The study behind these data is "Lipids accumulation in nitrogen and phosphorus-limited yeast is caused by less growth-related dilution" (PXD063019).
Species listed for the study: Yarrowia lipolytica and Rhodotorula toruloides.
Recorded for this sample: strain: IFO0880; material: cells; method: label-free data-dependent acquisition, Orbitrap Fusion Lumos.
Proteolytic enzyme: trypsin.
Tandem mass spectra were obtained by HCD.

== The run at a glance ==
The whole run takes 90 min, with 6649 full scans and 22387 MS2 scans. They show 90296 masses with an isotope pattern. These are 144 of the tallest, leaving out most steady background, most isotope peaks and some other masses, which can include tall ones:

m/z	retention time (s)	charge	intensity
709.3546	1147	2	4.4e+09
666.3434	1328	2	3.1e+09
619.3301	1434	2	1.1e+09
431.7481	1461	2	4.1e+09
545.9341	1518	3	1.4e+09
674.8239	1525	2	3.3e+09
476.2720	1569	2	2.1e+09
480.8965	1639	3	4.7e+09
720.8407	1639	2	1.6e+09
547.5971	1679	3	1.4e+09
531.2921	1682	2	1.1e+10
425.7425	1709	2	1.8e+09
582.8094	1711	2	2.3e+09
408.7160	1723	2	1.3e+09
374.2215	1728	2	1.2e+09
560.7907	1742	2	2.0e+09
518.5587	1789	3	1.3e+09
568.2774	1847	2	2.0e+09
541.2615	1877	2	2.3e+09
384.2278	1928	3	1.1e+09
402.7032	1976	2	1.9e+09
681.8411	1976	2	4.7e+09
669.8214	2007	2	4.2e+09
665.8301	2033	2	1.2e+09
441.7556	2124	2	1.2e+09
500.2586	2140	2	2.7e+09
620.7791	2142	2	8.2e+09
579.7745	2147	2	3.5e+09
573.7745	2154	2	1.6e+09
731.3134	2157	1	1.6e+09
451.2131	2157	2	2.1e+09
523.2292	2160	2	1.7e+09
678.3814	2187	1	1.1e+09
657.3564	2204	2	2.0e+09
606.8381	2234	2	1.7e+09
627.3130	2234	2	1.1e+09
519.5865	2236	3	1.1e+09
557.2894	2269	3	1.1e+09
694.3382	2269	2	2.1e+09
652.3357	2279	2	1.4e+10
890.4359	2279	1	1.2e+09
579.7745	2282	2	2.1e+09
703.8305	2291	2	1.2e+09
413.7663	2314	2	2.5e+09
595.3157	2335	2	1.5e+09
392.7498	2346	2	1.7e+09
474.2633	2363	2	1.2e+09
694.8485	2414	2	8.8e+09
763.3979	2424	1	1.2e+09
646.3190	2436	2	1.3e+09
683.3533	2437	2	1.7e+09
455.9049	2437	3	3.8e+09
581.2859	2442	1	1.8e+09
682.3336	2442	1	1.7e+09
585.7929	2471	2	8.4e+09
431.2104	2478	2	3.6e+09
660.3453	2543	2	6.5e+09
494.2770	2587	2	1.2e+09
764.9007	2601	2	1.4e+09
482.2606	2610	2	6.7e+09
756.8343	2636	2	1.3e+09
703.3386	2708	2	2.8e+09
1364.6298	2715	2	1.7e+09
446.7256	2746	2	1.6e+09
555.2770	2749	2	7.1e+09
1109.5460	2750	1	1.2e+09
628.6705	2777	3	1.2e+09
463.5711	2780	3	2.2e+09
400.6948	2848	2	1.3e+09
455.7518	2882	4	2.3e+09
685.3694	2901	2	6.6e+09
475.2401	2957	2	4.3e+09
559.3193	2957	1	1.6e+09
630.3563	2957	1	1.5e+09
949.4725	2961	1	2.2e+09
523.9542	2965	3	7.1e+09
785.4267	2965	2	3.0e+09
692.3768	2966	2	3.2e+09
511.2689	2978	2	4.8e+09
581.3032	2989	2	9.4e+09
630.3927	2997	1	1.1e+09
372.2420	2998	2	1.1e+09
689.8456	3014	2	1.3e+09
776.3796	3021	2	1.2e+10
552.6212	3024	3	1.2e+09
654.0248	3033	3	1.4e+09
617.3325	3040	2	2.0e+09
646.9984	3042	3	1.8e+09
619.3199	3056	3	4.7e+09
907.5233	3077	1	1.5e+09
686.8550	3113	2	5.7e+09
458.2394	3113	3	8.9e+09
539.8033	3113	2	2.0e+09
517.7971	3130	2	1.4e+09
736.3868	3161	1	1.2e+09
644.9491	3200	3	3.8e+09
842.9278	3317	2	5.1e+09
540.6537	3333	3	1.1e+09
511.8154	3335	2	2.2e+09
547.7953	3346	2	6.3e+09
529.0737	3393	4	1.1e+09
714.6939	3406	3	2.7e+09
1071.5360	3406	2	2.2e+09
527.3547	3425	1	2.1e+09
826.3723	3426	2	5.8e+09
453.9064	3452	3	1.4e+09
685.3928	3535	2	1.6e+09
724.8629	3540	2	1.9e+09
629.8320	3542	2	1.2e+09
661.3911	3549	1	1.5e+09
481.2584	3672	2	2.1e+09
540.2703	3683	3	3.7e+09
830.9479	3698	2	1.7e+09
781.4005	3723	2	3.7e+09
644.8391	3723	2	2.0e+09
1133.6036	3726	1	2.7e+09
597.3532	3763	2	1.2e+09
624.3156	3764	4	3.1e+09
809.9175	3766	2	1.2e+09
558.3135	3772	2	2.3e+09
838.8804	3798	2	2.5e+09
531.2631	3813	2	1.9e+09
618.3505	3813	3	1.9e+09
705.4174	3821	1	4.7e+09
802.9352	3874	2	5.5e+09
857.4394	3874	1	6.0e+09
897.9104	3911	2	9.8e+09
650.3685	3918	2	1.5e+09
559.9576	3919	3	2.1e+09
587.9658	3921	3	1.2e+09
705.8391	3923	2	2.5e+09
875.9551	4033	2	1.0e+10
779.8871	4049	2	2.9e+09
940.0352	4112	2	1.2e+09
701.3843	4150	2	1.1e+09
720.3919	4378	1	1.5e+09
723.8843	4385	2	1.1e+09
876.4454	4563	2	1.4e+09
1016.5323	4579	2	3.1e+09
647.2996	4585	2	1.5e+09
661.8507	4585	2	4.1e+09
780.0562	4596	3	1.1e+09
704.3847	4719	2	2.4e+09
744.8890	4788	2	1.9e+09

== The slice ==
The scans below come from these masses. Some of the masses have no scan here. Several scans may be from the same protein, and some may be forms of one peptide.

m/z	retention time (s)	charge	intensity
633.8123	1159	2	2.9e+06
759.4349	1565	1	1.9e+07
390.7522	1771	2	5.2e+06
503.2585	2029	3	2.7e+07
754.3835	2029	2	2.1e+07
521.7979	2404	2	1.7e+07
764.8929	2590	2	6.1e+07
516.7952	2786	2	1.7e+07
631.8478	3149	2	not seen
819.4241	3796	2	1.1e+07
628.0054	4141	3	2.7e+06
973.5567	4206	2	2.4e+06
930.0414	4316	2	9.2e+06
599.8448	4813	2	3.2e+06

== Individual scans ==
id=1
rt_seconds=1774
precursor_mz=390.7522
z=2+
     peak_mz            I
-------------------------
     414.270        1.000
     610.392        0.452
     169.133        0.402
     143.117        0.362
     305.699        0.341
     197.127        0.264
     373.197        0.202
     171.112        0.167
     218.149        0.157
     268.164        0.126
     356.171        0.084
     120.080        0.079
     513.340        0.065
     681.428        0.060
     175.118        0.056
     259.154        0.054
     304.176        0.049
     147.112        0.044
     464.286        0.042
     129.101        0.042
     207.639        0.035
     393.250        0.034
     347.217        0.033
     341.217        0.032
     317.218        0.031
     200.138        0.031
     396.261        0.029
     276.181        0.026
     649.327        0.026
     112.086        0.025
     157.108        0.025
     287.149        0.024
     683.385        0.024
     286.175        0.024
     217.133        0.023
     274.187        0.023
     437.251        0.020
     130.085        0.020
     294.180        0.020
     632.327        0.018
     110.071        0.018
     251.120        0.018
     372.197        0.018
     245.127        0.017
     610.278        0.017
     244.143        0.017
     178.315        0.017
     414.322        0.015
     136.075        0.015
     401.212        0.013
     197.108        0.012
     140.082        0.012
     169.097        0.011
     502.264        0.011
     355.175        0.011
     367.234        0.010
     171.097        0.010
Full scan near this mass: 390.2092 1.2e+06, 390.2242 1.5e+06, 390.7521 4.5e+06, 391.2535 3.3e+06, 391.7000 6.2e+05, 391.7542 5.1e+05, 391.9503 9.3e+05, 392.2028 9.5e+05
Proposed sequence: VAPVPVAK [0.98]
From: Uncharacterized protein (FGENESH: predicted gene_11.171, A0A0K3CJH1)
Peak identities: y1-H2O (129.101), y1-NH3 (130.085), a2 (143.117), y1 (147.112), internal AP (169.097), internal PV-CO (169.133), b2 (171.112), internal PV (197.127), y2-H2O (200.138), y4²⁺ (207.639), y2 (218.149), b3 (268.164), internal PVP (294.180), y6²⁺ (305.699), y3 (317.218), y7²⁺ (341.217), b4 (367.234), internal PVPV (393.250), y4-H2O (396.261), y4 (414.270), b5 (464.286), y5 (513.340), y6 (610.392), y7 (681.428)

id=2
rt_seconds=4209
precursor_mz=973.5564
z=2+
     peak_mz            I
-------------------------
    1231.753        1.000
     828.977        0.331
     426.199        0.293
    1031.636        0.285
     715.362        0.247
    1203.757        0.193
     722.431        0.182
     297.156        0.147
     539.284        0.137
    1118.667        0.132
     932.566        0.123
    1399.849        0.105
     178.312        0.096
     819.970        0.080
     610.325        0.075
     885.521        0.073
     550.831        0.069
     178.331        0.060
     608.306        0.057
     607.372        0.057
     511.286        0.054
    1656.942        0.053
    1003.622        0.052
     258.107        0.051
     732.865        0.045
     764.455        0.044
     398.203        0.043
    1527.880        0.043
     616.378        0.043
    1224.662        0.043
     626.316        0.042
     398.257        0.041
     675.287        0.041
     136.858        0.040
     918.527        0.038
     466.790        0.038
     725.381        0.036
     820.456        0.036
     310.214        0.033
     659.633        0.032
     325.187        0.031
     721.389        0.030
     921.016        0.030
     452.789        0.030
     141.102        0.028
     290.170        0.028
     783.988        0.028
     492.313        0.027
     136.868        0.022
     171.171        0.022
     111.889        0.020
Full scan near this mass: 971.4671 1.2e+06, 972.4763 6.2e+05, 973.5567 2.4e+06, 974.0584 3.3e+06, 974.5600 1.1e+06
Proposed sequence: IAGRPVQPIVSLPAQEIAS [0.99]
From: Pyrimidine-specific carbamoyl phosphate synthase-aspartate carbamoyl transferase (RHTO0S_25e01684g, A0A061BH69)
Peak identities: internal QE (258.107), y3 (290.170), internal PAQ (297.156), internal PIV (310.214), internal PVQ (325.187), b4 (398.257), internal PAQE (426.199), b9²⁺ (466.790), internal PAQEI (539.284), b11-H2O²⁺ (550.831), b12-H2O²⁺ (607.372), b12²⁺ (616.378), y7 (715.362), b7 (722.431), b15²⁺ (764.455), b16-H2O²⁺ (819.970), b16-NH3²⁺ (820.456), b16²⁺ (828.977), b17²⁺ (885.521), b9 (932.566), b10 (1031.636), b11 (1118.667), a12 (1203.757), b12 (1231.753), b14 (1399.849), b15 (1527.880), b16 (1656.942)

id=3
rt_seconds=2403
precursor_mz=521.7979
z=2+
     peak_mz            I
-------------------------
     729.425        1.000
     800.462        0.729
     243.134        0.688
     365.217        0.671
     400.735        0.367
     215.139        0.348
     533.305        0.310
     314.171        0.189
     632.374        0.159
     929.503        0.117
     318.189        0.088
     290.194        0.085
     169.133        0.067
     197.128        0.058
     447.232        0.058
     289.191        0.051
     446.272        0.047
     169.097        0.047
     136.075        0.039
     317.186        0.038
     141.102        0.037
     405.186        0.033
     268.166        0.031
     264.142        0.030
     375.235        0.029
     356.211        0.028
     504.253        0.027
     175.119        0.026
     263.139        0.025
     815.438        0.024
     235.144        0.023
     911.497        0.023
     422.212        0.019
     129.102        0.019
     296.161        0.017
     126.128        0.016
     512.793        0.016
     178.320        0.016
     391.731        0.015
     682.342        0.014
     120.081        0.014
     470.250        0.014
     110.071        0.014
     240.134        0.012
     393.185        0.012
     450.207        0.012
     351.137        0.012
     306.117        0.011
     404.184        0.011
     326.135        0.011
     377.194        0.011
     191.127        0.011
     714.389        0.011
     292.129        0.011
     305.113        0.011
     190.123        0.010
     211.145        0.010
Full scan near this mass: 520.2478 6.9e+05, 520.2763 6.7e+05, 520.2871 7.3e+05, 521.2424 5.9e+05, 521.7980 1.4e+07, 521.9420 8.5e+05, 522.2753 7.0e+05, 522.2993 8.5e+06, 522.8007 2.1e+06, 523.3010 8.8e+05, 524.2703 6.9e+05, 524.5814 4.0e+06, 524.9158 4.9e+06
Proposed sequence: LEAPVSATVR [0.99]
From: Putative cytochrome P450 (FGENESH: predicted gene_3.540, A0A0K3CBG3)
Peak identities: internal AP-CO (141.102), internal AP (169.097), internal PV-CO (169.133), y1 (175.119), internal PV (197.128), a2 (215.139), b2 (243.134), internal APV (268.166), b3-H2O (296.161), b3 (314.171), y7-H2O²⁺ (356.211), y7²⁺ (365.217), y3 (375.235), y8-H2O²⁺ (391.731), y8²⁺ (400.735), y4 (446.272), parent-H2O²⁺ (512.793), y5 (533.305), y6 (632.374), y7 (729.425), y8 (800.462), y9-H2O (911.497), y9 (929.503)

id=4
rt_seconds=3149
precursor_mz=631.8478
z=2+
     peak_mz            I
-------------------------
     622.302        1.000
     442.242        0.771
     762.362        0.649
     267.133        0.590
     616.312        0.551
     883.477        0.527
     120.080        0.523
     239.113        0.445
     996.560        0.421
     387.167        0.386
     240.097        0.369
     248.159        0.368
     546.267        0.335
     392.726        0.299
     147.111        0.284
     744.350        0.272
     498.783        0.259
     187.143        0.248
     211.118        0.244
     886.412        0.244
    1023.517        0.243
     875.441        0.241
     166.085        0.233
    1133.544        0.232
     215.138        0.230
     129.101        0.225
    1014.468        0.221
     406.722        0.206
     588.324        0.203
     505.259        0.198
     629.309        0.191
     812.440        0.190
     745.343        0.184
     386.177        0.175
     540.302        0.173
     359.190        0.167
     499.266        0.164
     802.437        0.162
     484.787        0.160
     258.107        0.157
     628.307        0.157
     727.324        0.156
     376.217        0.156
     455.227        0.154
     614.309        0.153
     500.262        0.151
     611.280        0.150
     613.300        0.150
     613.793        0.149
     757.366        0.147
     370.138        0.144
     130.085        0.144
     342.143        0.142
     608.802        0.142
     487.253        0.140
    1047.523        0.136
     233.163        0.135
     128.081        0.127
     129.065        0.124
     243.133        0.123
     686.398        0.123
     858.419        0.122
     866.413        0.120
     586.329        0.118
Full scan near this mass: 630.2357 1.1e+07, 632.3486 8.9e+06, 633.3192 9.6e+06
Proposed sequence: VLEHHPVAITF [0.99]
From: 1-phosphatidylinositol 4-kinase (FGENESH: predicted gene_7.54, A0A0K3CFU3)
Peak identities: F immonium (120.080), y1 (166.085), y2 (267.133), b7²⁺ (406.722), b8²⁺ (442.242), b9²⁺ (498.783), b10-H2O²⁺ (540.302), a5 (588.324), b5 (616.312), b7 (812.440), b8 (883.477), b9 (996.560)

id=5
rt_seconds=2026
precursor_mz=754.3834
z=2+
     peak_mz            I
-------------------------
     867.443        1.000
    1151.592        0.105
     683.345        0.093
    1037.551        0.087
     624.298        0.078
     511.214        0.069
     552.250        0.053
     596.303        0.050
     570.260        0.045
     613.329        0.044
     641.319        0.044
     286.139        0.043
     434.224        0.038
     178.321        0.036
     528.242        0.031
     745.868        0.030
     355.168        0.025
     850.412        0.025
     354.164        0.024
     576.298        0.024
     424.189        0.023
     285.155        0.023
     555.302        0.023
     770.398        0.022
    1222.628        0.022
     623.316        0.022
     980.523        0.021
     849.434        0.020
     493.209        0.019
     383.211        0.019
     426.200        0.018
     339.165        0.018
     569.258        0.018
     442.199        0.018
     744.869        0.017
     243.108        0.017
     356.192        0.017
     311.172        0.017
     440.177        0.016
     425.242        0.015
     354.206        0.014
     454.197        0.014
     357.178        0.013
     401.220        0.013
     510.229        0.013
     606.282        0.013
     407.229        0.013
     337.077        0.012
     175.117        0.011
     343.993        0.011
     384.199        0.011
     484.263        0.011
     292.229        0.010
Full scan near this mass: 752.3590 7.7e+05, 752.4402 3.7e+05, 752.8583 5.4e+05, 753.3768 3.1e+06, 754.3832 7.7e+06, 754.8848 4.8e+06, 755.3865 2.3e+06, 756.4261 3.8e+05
Proposed sequence: GDLANGIPSQATHAR [0.99]
From: 1-phosphatidylinositol 4-kinase (FGENESH: predicted gene_7.54, A0A0K3CFU3)
Peak identities: y1 (175.117), internal ANG (243.108), internal NGI (285.155), b3 (286.139), b4-H2O (339.165), internal LANG (356.192), b4 (357.178), y3 (383.211), y8²⁺ (434.224), b5-NH3 (454.197), y4 (484.263), b6-H2O (510.229), b6-NH3 (511.214), b6 (528.242), y5 (555.302), y11²⁺ (576.298), a7 (613.329), b7-H2O (623.316), b7-NH3 (624.298), b7 (641.319), y6 (683.345), parent-NH3²⁺ (745.868), y7 (770.398), y8-H2O (849.434), y8-NH3 (850.412), y8 (867.443), y9 (980.523), y10 (1037.551), y11 (1151.592), y12 (1222.628)

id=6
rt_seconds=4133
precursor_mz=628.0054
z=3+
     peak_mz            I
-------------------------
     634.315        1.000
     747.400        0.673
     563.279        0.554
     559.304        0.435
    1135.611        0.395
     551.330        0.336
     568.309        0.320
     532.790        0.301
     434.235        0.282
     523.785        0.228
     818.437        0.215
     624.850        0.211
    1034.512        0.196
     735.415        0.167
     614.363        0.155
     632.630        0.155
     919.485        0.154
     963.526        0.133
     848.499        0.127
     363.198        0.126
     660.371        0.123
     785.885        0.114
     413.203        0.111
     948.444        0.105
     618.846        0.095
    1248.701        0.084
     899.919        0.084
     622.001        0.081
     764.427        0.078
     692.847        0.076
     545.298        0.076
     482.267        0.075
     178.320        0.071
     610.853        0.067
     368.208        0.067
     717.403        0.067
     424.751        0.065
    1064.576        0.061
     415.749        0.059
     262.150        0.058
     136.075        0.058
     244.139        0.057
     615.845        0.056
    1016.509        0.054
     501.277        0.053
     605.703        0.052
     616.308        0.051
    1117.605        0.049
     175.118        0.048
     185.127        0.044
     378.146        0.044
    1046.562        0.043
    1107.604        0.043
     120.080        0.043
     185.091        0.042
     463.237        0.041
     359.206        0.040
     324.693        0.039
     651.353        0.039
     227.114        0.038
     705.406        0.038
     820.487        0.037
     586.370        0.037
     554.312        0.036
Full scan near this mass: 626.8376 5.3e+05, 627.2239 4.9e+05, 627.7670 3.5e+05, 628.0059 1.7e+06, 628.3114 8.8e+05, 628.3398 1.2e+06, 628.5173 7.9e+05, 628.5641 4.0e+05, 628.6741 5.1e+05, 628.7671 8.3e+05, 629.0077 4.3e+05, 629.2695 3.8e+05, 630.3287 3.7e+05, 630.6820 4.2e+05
Proposed sequence: SRPPLPSIDTALAEATSR [0.99]
From: Proteophosphoglycan ppg4 (AAT19DRAFT_16170, A0A2T0A5X7)
Peak identities: y1 (175.118), internal PS (185.091), internal AL (185.127), b2-NH3 (227.114), b2 (244.139), y2 (262.150), b6²⁺ (324.693), b7-H2O²⁺ (359.206), y3 (363.198), b7²⁺ (368.208), internal PSID (413.203), b8-H2O²⁺ (415.749), b8²⁺ (424.751), y4 (434.235), b9²⁺ (482.267), b10-H2O²⁺ (523.785), b10²⁺ (532.790), b5 (551.330), b11-H2O²⁺ (559.304), y5 (563.279), b11²⁺ (568.309), b12-H2O²⁺ (615.845), y6-H2O (616.308), parent-H2O³⁺ (622.001), b12²⁺ (624.850), y6 (634.315), b13²⁺ (660.371), b7-H2O (717.403), b7 (735.415), y7 (747.400), y8 (818.437), b8 (848.499), y9 (919.485), b9 (963.526), y10-H2O (1016.509), y10 (1034.512), b10-H2O (1046.562), b10 (1064.576), b11-H2O (1117.605), b11 (1135.611), b12 (1248.701)

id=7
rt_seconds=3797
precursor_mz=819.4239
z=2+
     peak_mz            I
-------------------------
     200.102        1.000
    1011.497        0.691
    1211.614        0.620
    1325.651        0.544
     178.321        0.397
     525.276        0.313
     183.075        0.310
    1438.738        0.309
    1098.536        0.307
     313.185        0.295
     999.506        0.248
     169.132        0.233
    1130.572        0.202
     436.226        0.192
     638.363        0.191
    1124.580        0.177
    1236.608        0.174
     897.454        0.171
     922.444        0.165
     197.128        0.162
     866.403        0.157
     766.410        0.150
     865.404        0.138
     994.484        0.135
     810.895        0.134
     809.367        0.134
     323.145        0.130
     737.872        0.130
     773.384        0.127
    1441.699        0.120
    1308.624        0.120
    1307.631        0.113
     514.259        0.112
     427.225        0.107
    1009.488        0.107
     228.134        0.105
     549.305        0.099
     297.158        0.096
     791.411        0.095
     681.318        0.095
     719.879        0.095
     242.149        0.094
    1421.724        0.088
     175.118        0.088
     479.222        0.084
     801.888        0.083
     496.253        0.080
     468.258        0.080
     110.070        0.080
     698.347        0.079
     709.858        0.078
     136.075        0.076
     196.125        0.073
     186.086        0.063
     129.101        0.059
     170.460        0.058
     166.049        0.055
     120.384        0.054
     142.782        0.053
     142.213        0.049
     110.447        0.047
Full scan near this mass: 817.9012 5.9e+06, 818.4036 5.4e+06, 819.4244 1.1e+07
Proposed sequence: AQLNSINMQLGHQLA [0.99]
From: Snf7-domain containing protein (FGENESH: predicted gene_3.276, A0A0K3C8C2)
Peak identities: H immonium (110.070), b2-NH3 (183.075), b2 (200.102), internal LN (228.134), internal QL (242.149), b3 (313.185), internal GHQ (323.145), b4 (427.225), internal QLGH (436.226), y4 (468.258), b5-H2O (496.253), b5 (514.259), y5 (525.276), y6 (638.363), y13²⁺ (719.879), y7 (766.410), y8 (897.454), y9 (1011.497), y10 (1124.580), y11 (1211.614), b12 (1307.631), y12-NH3 (1308.624), y12 (1325.651), y13-NH3 (1421.724), y13 (1438.738)

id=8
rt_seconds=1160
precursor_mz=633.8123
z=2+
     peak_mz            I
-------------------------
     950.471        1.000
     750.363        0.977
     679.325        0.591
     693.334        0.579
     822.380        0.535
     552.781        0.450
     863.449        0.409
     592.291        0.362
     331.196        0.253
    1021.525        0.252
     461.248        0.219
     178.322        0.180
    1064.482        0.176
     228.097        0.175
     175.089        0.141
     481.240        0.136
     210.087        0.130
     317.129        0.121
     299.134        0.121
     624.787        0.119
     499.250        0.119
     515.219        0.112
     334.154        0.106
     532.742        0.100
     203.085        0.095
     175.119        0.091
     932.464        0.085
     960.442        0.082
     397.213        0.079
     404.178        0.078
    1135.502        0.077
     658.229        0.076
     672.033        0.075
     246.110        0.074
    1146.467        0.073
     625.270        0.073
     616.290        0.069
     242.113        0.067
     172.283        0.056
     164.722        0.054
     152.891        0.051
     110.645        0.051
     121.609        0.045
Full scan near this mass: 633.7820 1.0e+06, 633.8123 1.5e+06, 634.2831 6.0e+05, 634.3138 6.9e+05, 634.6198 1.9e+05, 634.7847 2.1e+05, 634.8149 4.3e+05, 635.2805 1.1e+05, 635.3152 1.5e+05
Proposed sequence: GSTASLASSSSPSK [0.99]
From: Proteophosphoglycan ppg4 (AAT19DRAFT_16170, A0A2T0A5X7)
Peak identities: b3-H2O (228.097), b3 (246.110), b4-H2O (299.134), y3 (331.196), b5 (404.178), b6-H2O (499.250), y12-H2O²⁺ (552.781), y6 (592.291), y7 (679.325), y8 (750.363), y9 (863.449), y10-H2O (932.464), y10 (950.471), y11 (1021.525)
Likely also present: MANQETMATNR, 2+, precursor 633.78. Ions: y1 (175.119), b2 (203.085), b3 (317.129), y4 (461.248), y6 (693.334), y7 (822.380), y9 (1064.482)

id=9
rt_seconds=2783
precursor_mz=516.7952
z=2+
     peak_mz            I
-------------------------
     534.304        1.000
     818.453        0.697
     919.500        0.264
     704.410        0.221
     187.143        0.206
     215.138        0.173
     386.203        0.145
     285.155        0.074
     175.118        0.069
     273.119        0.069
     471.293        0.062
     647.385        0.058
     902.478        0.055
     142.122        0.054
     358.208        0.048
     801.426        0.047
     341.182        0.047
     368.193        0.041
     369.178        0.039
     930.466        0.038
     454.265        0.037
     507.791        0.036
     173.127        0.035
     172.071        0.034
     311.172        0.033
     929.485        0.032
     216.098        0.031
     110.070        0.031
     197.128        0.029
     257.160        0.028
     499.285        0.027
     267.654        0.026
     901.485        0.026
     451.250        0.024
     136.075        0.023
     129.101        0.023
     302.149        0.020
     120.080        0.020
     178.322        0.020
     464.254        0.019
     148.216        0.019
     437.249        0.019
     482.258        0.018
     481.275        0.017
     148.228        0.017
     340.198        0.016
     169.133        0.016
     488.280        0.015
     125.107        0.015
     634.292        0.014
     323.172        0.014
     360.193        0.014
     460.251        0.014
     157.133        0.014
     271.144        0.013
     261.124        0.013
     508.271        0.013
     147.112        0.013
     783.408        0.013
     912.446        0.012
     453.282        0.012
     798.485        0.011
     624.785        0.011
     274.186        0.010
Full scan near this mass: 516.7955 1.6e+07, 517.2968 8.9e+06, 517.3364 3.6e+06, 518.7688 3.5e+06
Proposed sequence: ITNGIPYVR [0.99]
From: 1-phosphatidylinositol 4-kinase (FGENESH: predicted gene_7.54, A0A0K3CFU3)
Peak identities: Y immonium (136.075), internal NG (172.071), y1 (175.118), a2 (187.143), b2-H2O (197.128), b2 (215.138), internal TN (216.098), y2-NH3 (257.160), internal PY (261.124), y4²⁺ (267.654), internal TNG (273.119), y2 (274.186), internal NGI (285.155), b3-H2O (311.172), a4 (358.208), internal PYV (360.193), b4-H2O (368.193), b4-NH3 (369.178), b4 (386.203), y3 (437.249), y8-H2O²⁺ (451.250), y8²⁺ (460.251), a5 (471.293), b5-H2O (481.275), b5-NH3 (482.258), b5 (499.285), parent-H2O²⁺ (507.791), y4 (534.304), y5 (647.385), y6 (704.410), y7-NH3 (801.426), y7 (818.453), y8-H2O (901.485), y8-NH3 (902.478), y8 (919.500)

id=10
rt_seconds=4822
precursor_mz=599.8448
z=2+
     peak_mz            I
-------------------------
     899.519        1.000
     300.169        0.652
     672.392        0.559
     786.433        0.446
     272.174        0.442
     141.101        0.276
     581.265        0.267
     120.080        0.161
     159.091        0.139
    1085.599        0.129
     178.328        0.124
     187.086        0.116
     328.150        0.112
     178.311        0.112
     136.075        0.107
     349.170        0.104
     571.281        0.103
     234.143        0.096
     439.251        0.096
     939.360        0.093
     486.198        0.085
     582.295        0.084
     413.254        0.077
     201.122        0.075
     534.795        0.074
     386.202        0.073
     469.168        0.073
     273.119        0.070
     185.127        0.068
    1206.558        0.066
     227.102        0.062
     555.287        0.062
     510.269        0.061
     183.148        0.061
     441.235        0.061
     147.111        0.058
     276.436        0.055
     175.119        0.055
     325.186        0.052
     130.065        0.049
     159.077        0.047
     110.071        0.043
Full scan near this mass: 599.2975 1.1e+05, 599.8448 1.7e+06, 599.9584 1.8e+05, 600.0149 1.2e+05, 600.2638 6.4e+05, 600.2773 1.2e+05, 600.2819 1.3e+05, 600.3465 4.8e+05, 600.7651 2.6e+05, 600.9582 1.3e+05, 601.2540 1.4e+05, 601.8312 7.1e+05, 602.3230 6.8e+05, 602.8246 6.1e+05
Proposed sequence: LWLNPLLDSK [0.99]
From: 1-phosphatidylinositol 4-kinase (FGENESH: predicted gene_7.54, A0A0K3CFU3)
Peak identities: y1 (147.111), W immonium (159.091), y2 (234.143), a2 (272.174), b2 (300.169), internal LNP (325.186), y3 (349.170), b3 (413.254), internal PLLD (439.251), b4-NH3 (510.269), y9-NH3²⁺ (534.795), y6 (672.392), y7 (786.433), y8 (899.519), y9 (1085.599)

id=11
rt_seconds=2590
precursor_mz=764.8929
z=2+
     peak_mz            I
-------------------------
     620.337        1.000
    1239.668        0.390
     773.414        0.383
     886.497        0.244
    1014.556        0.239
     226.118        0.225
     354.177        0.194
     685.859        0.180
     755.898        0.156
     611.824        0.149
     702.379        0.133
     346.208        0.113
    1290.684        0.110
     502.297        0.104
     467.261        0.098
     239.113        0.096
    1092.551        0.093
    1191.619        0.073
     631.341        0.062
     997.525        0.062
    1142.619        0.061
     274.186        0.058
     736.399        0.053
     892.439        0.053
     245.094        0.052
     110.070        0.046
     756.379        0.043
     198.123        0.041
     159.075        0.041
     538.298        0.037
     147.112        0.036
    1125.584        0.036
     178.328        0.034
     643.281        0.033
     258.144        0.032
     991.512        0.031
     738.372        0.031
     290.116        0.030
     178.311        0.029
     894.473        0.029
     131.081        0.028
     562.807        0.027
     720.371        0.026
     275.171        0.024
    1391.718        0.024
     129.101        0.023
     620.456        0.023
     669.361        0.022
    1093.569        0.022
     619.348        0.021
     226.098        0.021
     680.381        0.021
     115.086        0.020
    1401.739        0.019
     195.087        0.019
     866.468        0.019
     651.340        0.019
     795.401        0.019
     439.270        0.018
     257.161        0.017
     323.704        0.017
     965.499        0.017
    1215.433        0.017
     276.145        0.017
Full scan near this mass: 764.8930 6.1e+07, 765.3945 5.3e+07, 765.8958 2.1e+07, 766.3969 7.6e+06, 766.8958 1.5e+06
Proposed sequence: SAMPQQIAAEGVAQK [0.99]
From: 1-phosphatidylinositol 4-kinase (FGENESH: predicted gene_7.54, A0A0K3CFU3)
Peak identities: y1-H2O (129.101), a2 (131.081), y1 (147.112), b2 (159.075), internal PQ-CO (198.123), internal PQ (226.118), y2-H2O (257.161), y2-NH3 (258.144), y2 (275.171), b3 (290.116), y3 (346.208), internal PQQ (354.177), internal PQQI (467.261), y5 (502.297), y11-H2O²⁺ (562.807), y12-NH3²⁺ (611.824), y12²⁺ (620.337), y6 (631.341), b6 (643.281), y13²⁺ (685.859), y7 (702.379), b7 (756.379), y8 (773.414), y9 (886.497), y10-NH3 (997.525), y10 (1014.556), y11-NH3 (1125.584), y11 (1142.619), y12 (1239.668)
Likely also present: HTVVTVSTVTDDVR, 2+, precursor 764.90. Ions: b2 (239.113), y2 (274.186), b5 (538.298), y8 (892.439), y10 (1092.551), y11 (1191.619), y12 (1290.684)

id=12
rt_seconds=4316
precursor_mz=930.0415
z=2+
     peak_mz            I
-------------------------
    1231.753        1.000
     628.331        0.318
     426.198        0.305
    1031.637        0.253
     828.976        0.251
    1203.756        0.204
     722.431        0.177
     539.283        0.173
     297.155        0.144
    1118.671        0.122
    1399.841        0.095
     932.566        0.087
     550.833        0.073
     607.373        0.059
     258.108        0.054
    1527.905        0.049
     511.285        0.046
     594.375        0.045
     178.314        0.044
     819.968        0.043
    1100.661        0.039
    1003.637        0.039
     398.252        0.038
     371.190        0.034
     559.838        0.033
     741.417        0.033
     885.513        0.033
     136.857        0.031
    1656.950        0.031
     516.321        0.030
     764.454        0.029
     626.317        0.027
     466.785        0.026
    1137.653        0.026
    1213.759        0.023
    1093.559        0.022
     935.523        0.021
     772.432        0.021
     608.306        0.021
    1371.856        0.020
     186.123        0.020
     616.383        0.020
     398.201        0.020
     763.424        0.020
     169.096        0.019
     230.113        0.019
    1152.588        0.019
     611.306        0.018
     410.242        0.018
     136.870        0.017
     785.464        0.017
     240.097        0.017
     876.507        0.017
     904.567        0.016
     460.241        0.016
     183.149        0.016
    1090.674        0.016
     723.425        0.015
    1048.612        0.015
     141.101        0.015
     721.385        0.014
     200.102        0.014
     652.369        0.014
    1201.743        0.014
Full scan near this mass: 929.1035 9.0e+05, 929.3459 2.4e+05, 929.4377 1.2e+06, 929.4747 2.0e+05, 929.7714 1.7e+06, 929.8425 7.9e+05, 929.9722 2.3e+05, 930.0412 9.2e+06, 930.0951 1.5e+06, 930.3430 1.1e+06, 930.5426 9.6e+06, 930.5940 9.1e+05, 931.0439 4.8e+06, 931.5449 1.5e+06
Compared with scan 2, this peptide measures about 87.03 Da lighter. Recurring here: that scan's b12, b12²⁺, b14, b15, b15²⁺, b16, b16²⁺ and b17²⁺. Moved by the same mass: that scan's y7 to 628.331 (y6 here).
Proposed sequence: IAGRPVQPIVSLPAQEIA [0.99]
From: Pyrimidine-specific carbamoyl phosphate synthase-aspartate carbamoyl transferase (RHTO0S_25e01684g, A0A061BH69)
Peak identities: internal PA-CO (141.101), internal PA (169.096), internal AQ (200.102), internal QE-CO (230.113), internal QE-H2O (240.097), internal QE (258.108), internal PAQ (297.155), internal QEI (371.190), b4 (398.252), internal LPAQ (410.242), internal PAQE (426.198), y4 (460.241), b9²⁺ (466.785), b10²⁺ (516.321), internal PAQEI (539.283), b11-H2O²⁺ (550.833), b11²⁺ (559.838), b6 (594.375), b12-H2O²⁺ (607.373), y6-NH3 (611.306), b12²⁺ (616.383), y6 (628.331), b7 (722.431), y7 (741.417), b15²⁺ (764.454), b16-H2O²⁺ (819.968), b16²⁺ (828.976), b17-H2O²⁺ (876.507), b17²⁺ (885.513), b9 (932.566), a10 (1003.637), b10 (1031.637), a11 (1090.674), b11-H2O (1100.661), b11 (1118.671), y11 (1137.653), a12 (1203.756), b12 (1231.753), a14 (1371.856), b14 (1399.841), b15 (1527.905), b16 (1656.950)

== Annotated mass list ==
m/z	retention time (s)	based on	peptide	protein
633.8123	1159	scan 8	GSTASLASSSSPSK	Proteophosphoglycan ppg4 (A0A2T0A5X7)
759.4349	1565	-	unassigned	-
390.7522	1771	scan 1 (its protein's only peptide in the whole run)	VAPVPVAK	Uncharacterized protein (A0A0K3CJH1) (rests on one peptide)
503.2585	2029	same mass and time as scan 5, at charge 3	GDLANGIPSQATHAR	1-phosphatidylinositol 4-kinase (A0A0K3CFU3)
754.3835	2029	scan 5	GDLANGIPSQATHAR	1-phosphatidylinositol 4-kinase (A0A0K3CFU3)
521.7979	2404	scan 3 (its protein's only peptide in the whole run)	LEAPVSATVR	Putative cytochrome P450 (A0A0K3CBG3) (rests on one peptide)
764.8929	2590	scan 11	SAMPQQIAAEGVAQK	1-phosphatidylinositol 4-kinase (A0A0K3CFU3)
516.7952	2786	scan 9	ITNGIPYVR	1-phosphatidylinositol 4-kinase (A0A0K3CFU3)
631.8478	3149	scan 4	VLEHHPVAITF	1-phosphatidylinositol 4-kinase (A0A0K3CFU3)
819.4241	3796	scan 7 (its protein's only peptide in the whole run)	AQLNSINMQLGHQLA	Snf7-domain containing protein (A0A0K3C8C2) (rests on one peptide)
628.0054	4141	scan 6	SRPPLPSIDTALAEATSR	Proteophosphoglycan ppg4 (A0A2T0A5X7)
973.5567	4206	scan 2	IAGRPVQPIVSLPAQEIAS	Pyrimidine-specific carbamoyl phosphate synthase-aspartate carbamoyl transferase (A0A061BH69)
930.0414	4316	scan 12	IAGRPVQPIVSLPAQEIA	Pyrimidine-specific carbamoyl phosphate synthase-aspartate carbamoyl transferase (A0A061BH69)
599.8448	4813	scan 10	LWLNPLLDSK	1-phosphatidylinositol 4-kinase (A0A0K3CFU3)

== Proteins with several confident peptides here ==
- Scans 2 and 12: 2 peptides of Pyrimidine-specific carbamoyl phosphate synthase-aspartate carbamoyl transferase (RHTO0S_25e01684g, A0A061BH69). These scans cover residues 31-49 of its 2309 residues.
- Scans 4, 5, 9, 10 and 11: 5 peptides of 1-phosphatidylinositol 4-kinase (FGENESH: predicted gene_7.54, A0A0K3CFU3). These scans cover residues 290-304, 720-734, 1318-1327, 1442-1452 and 1899-1907 of its 1907 residues.
- Scans 6 and 8: 2 peptides of Proteophosphoglycan ppg4 (AAT19DRAFT_16170, A0A2T0A5X7). These scans cover residues 159-172 and 1157-1174 of its 1545 residues.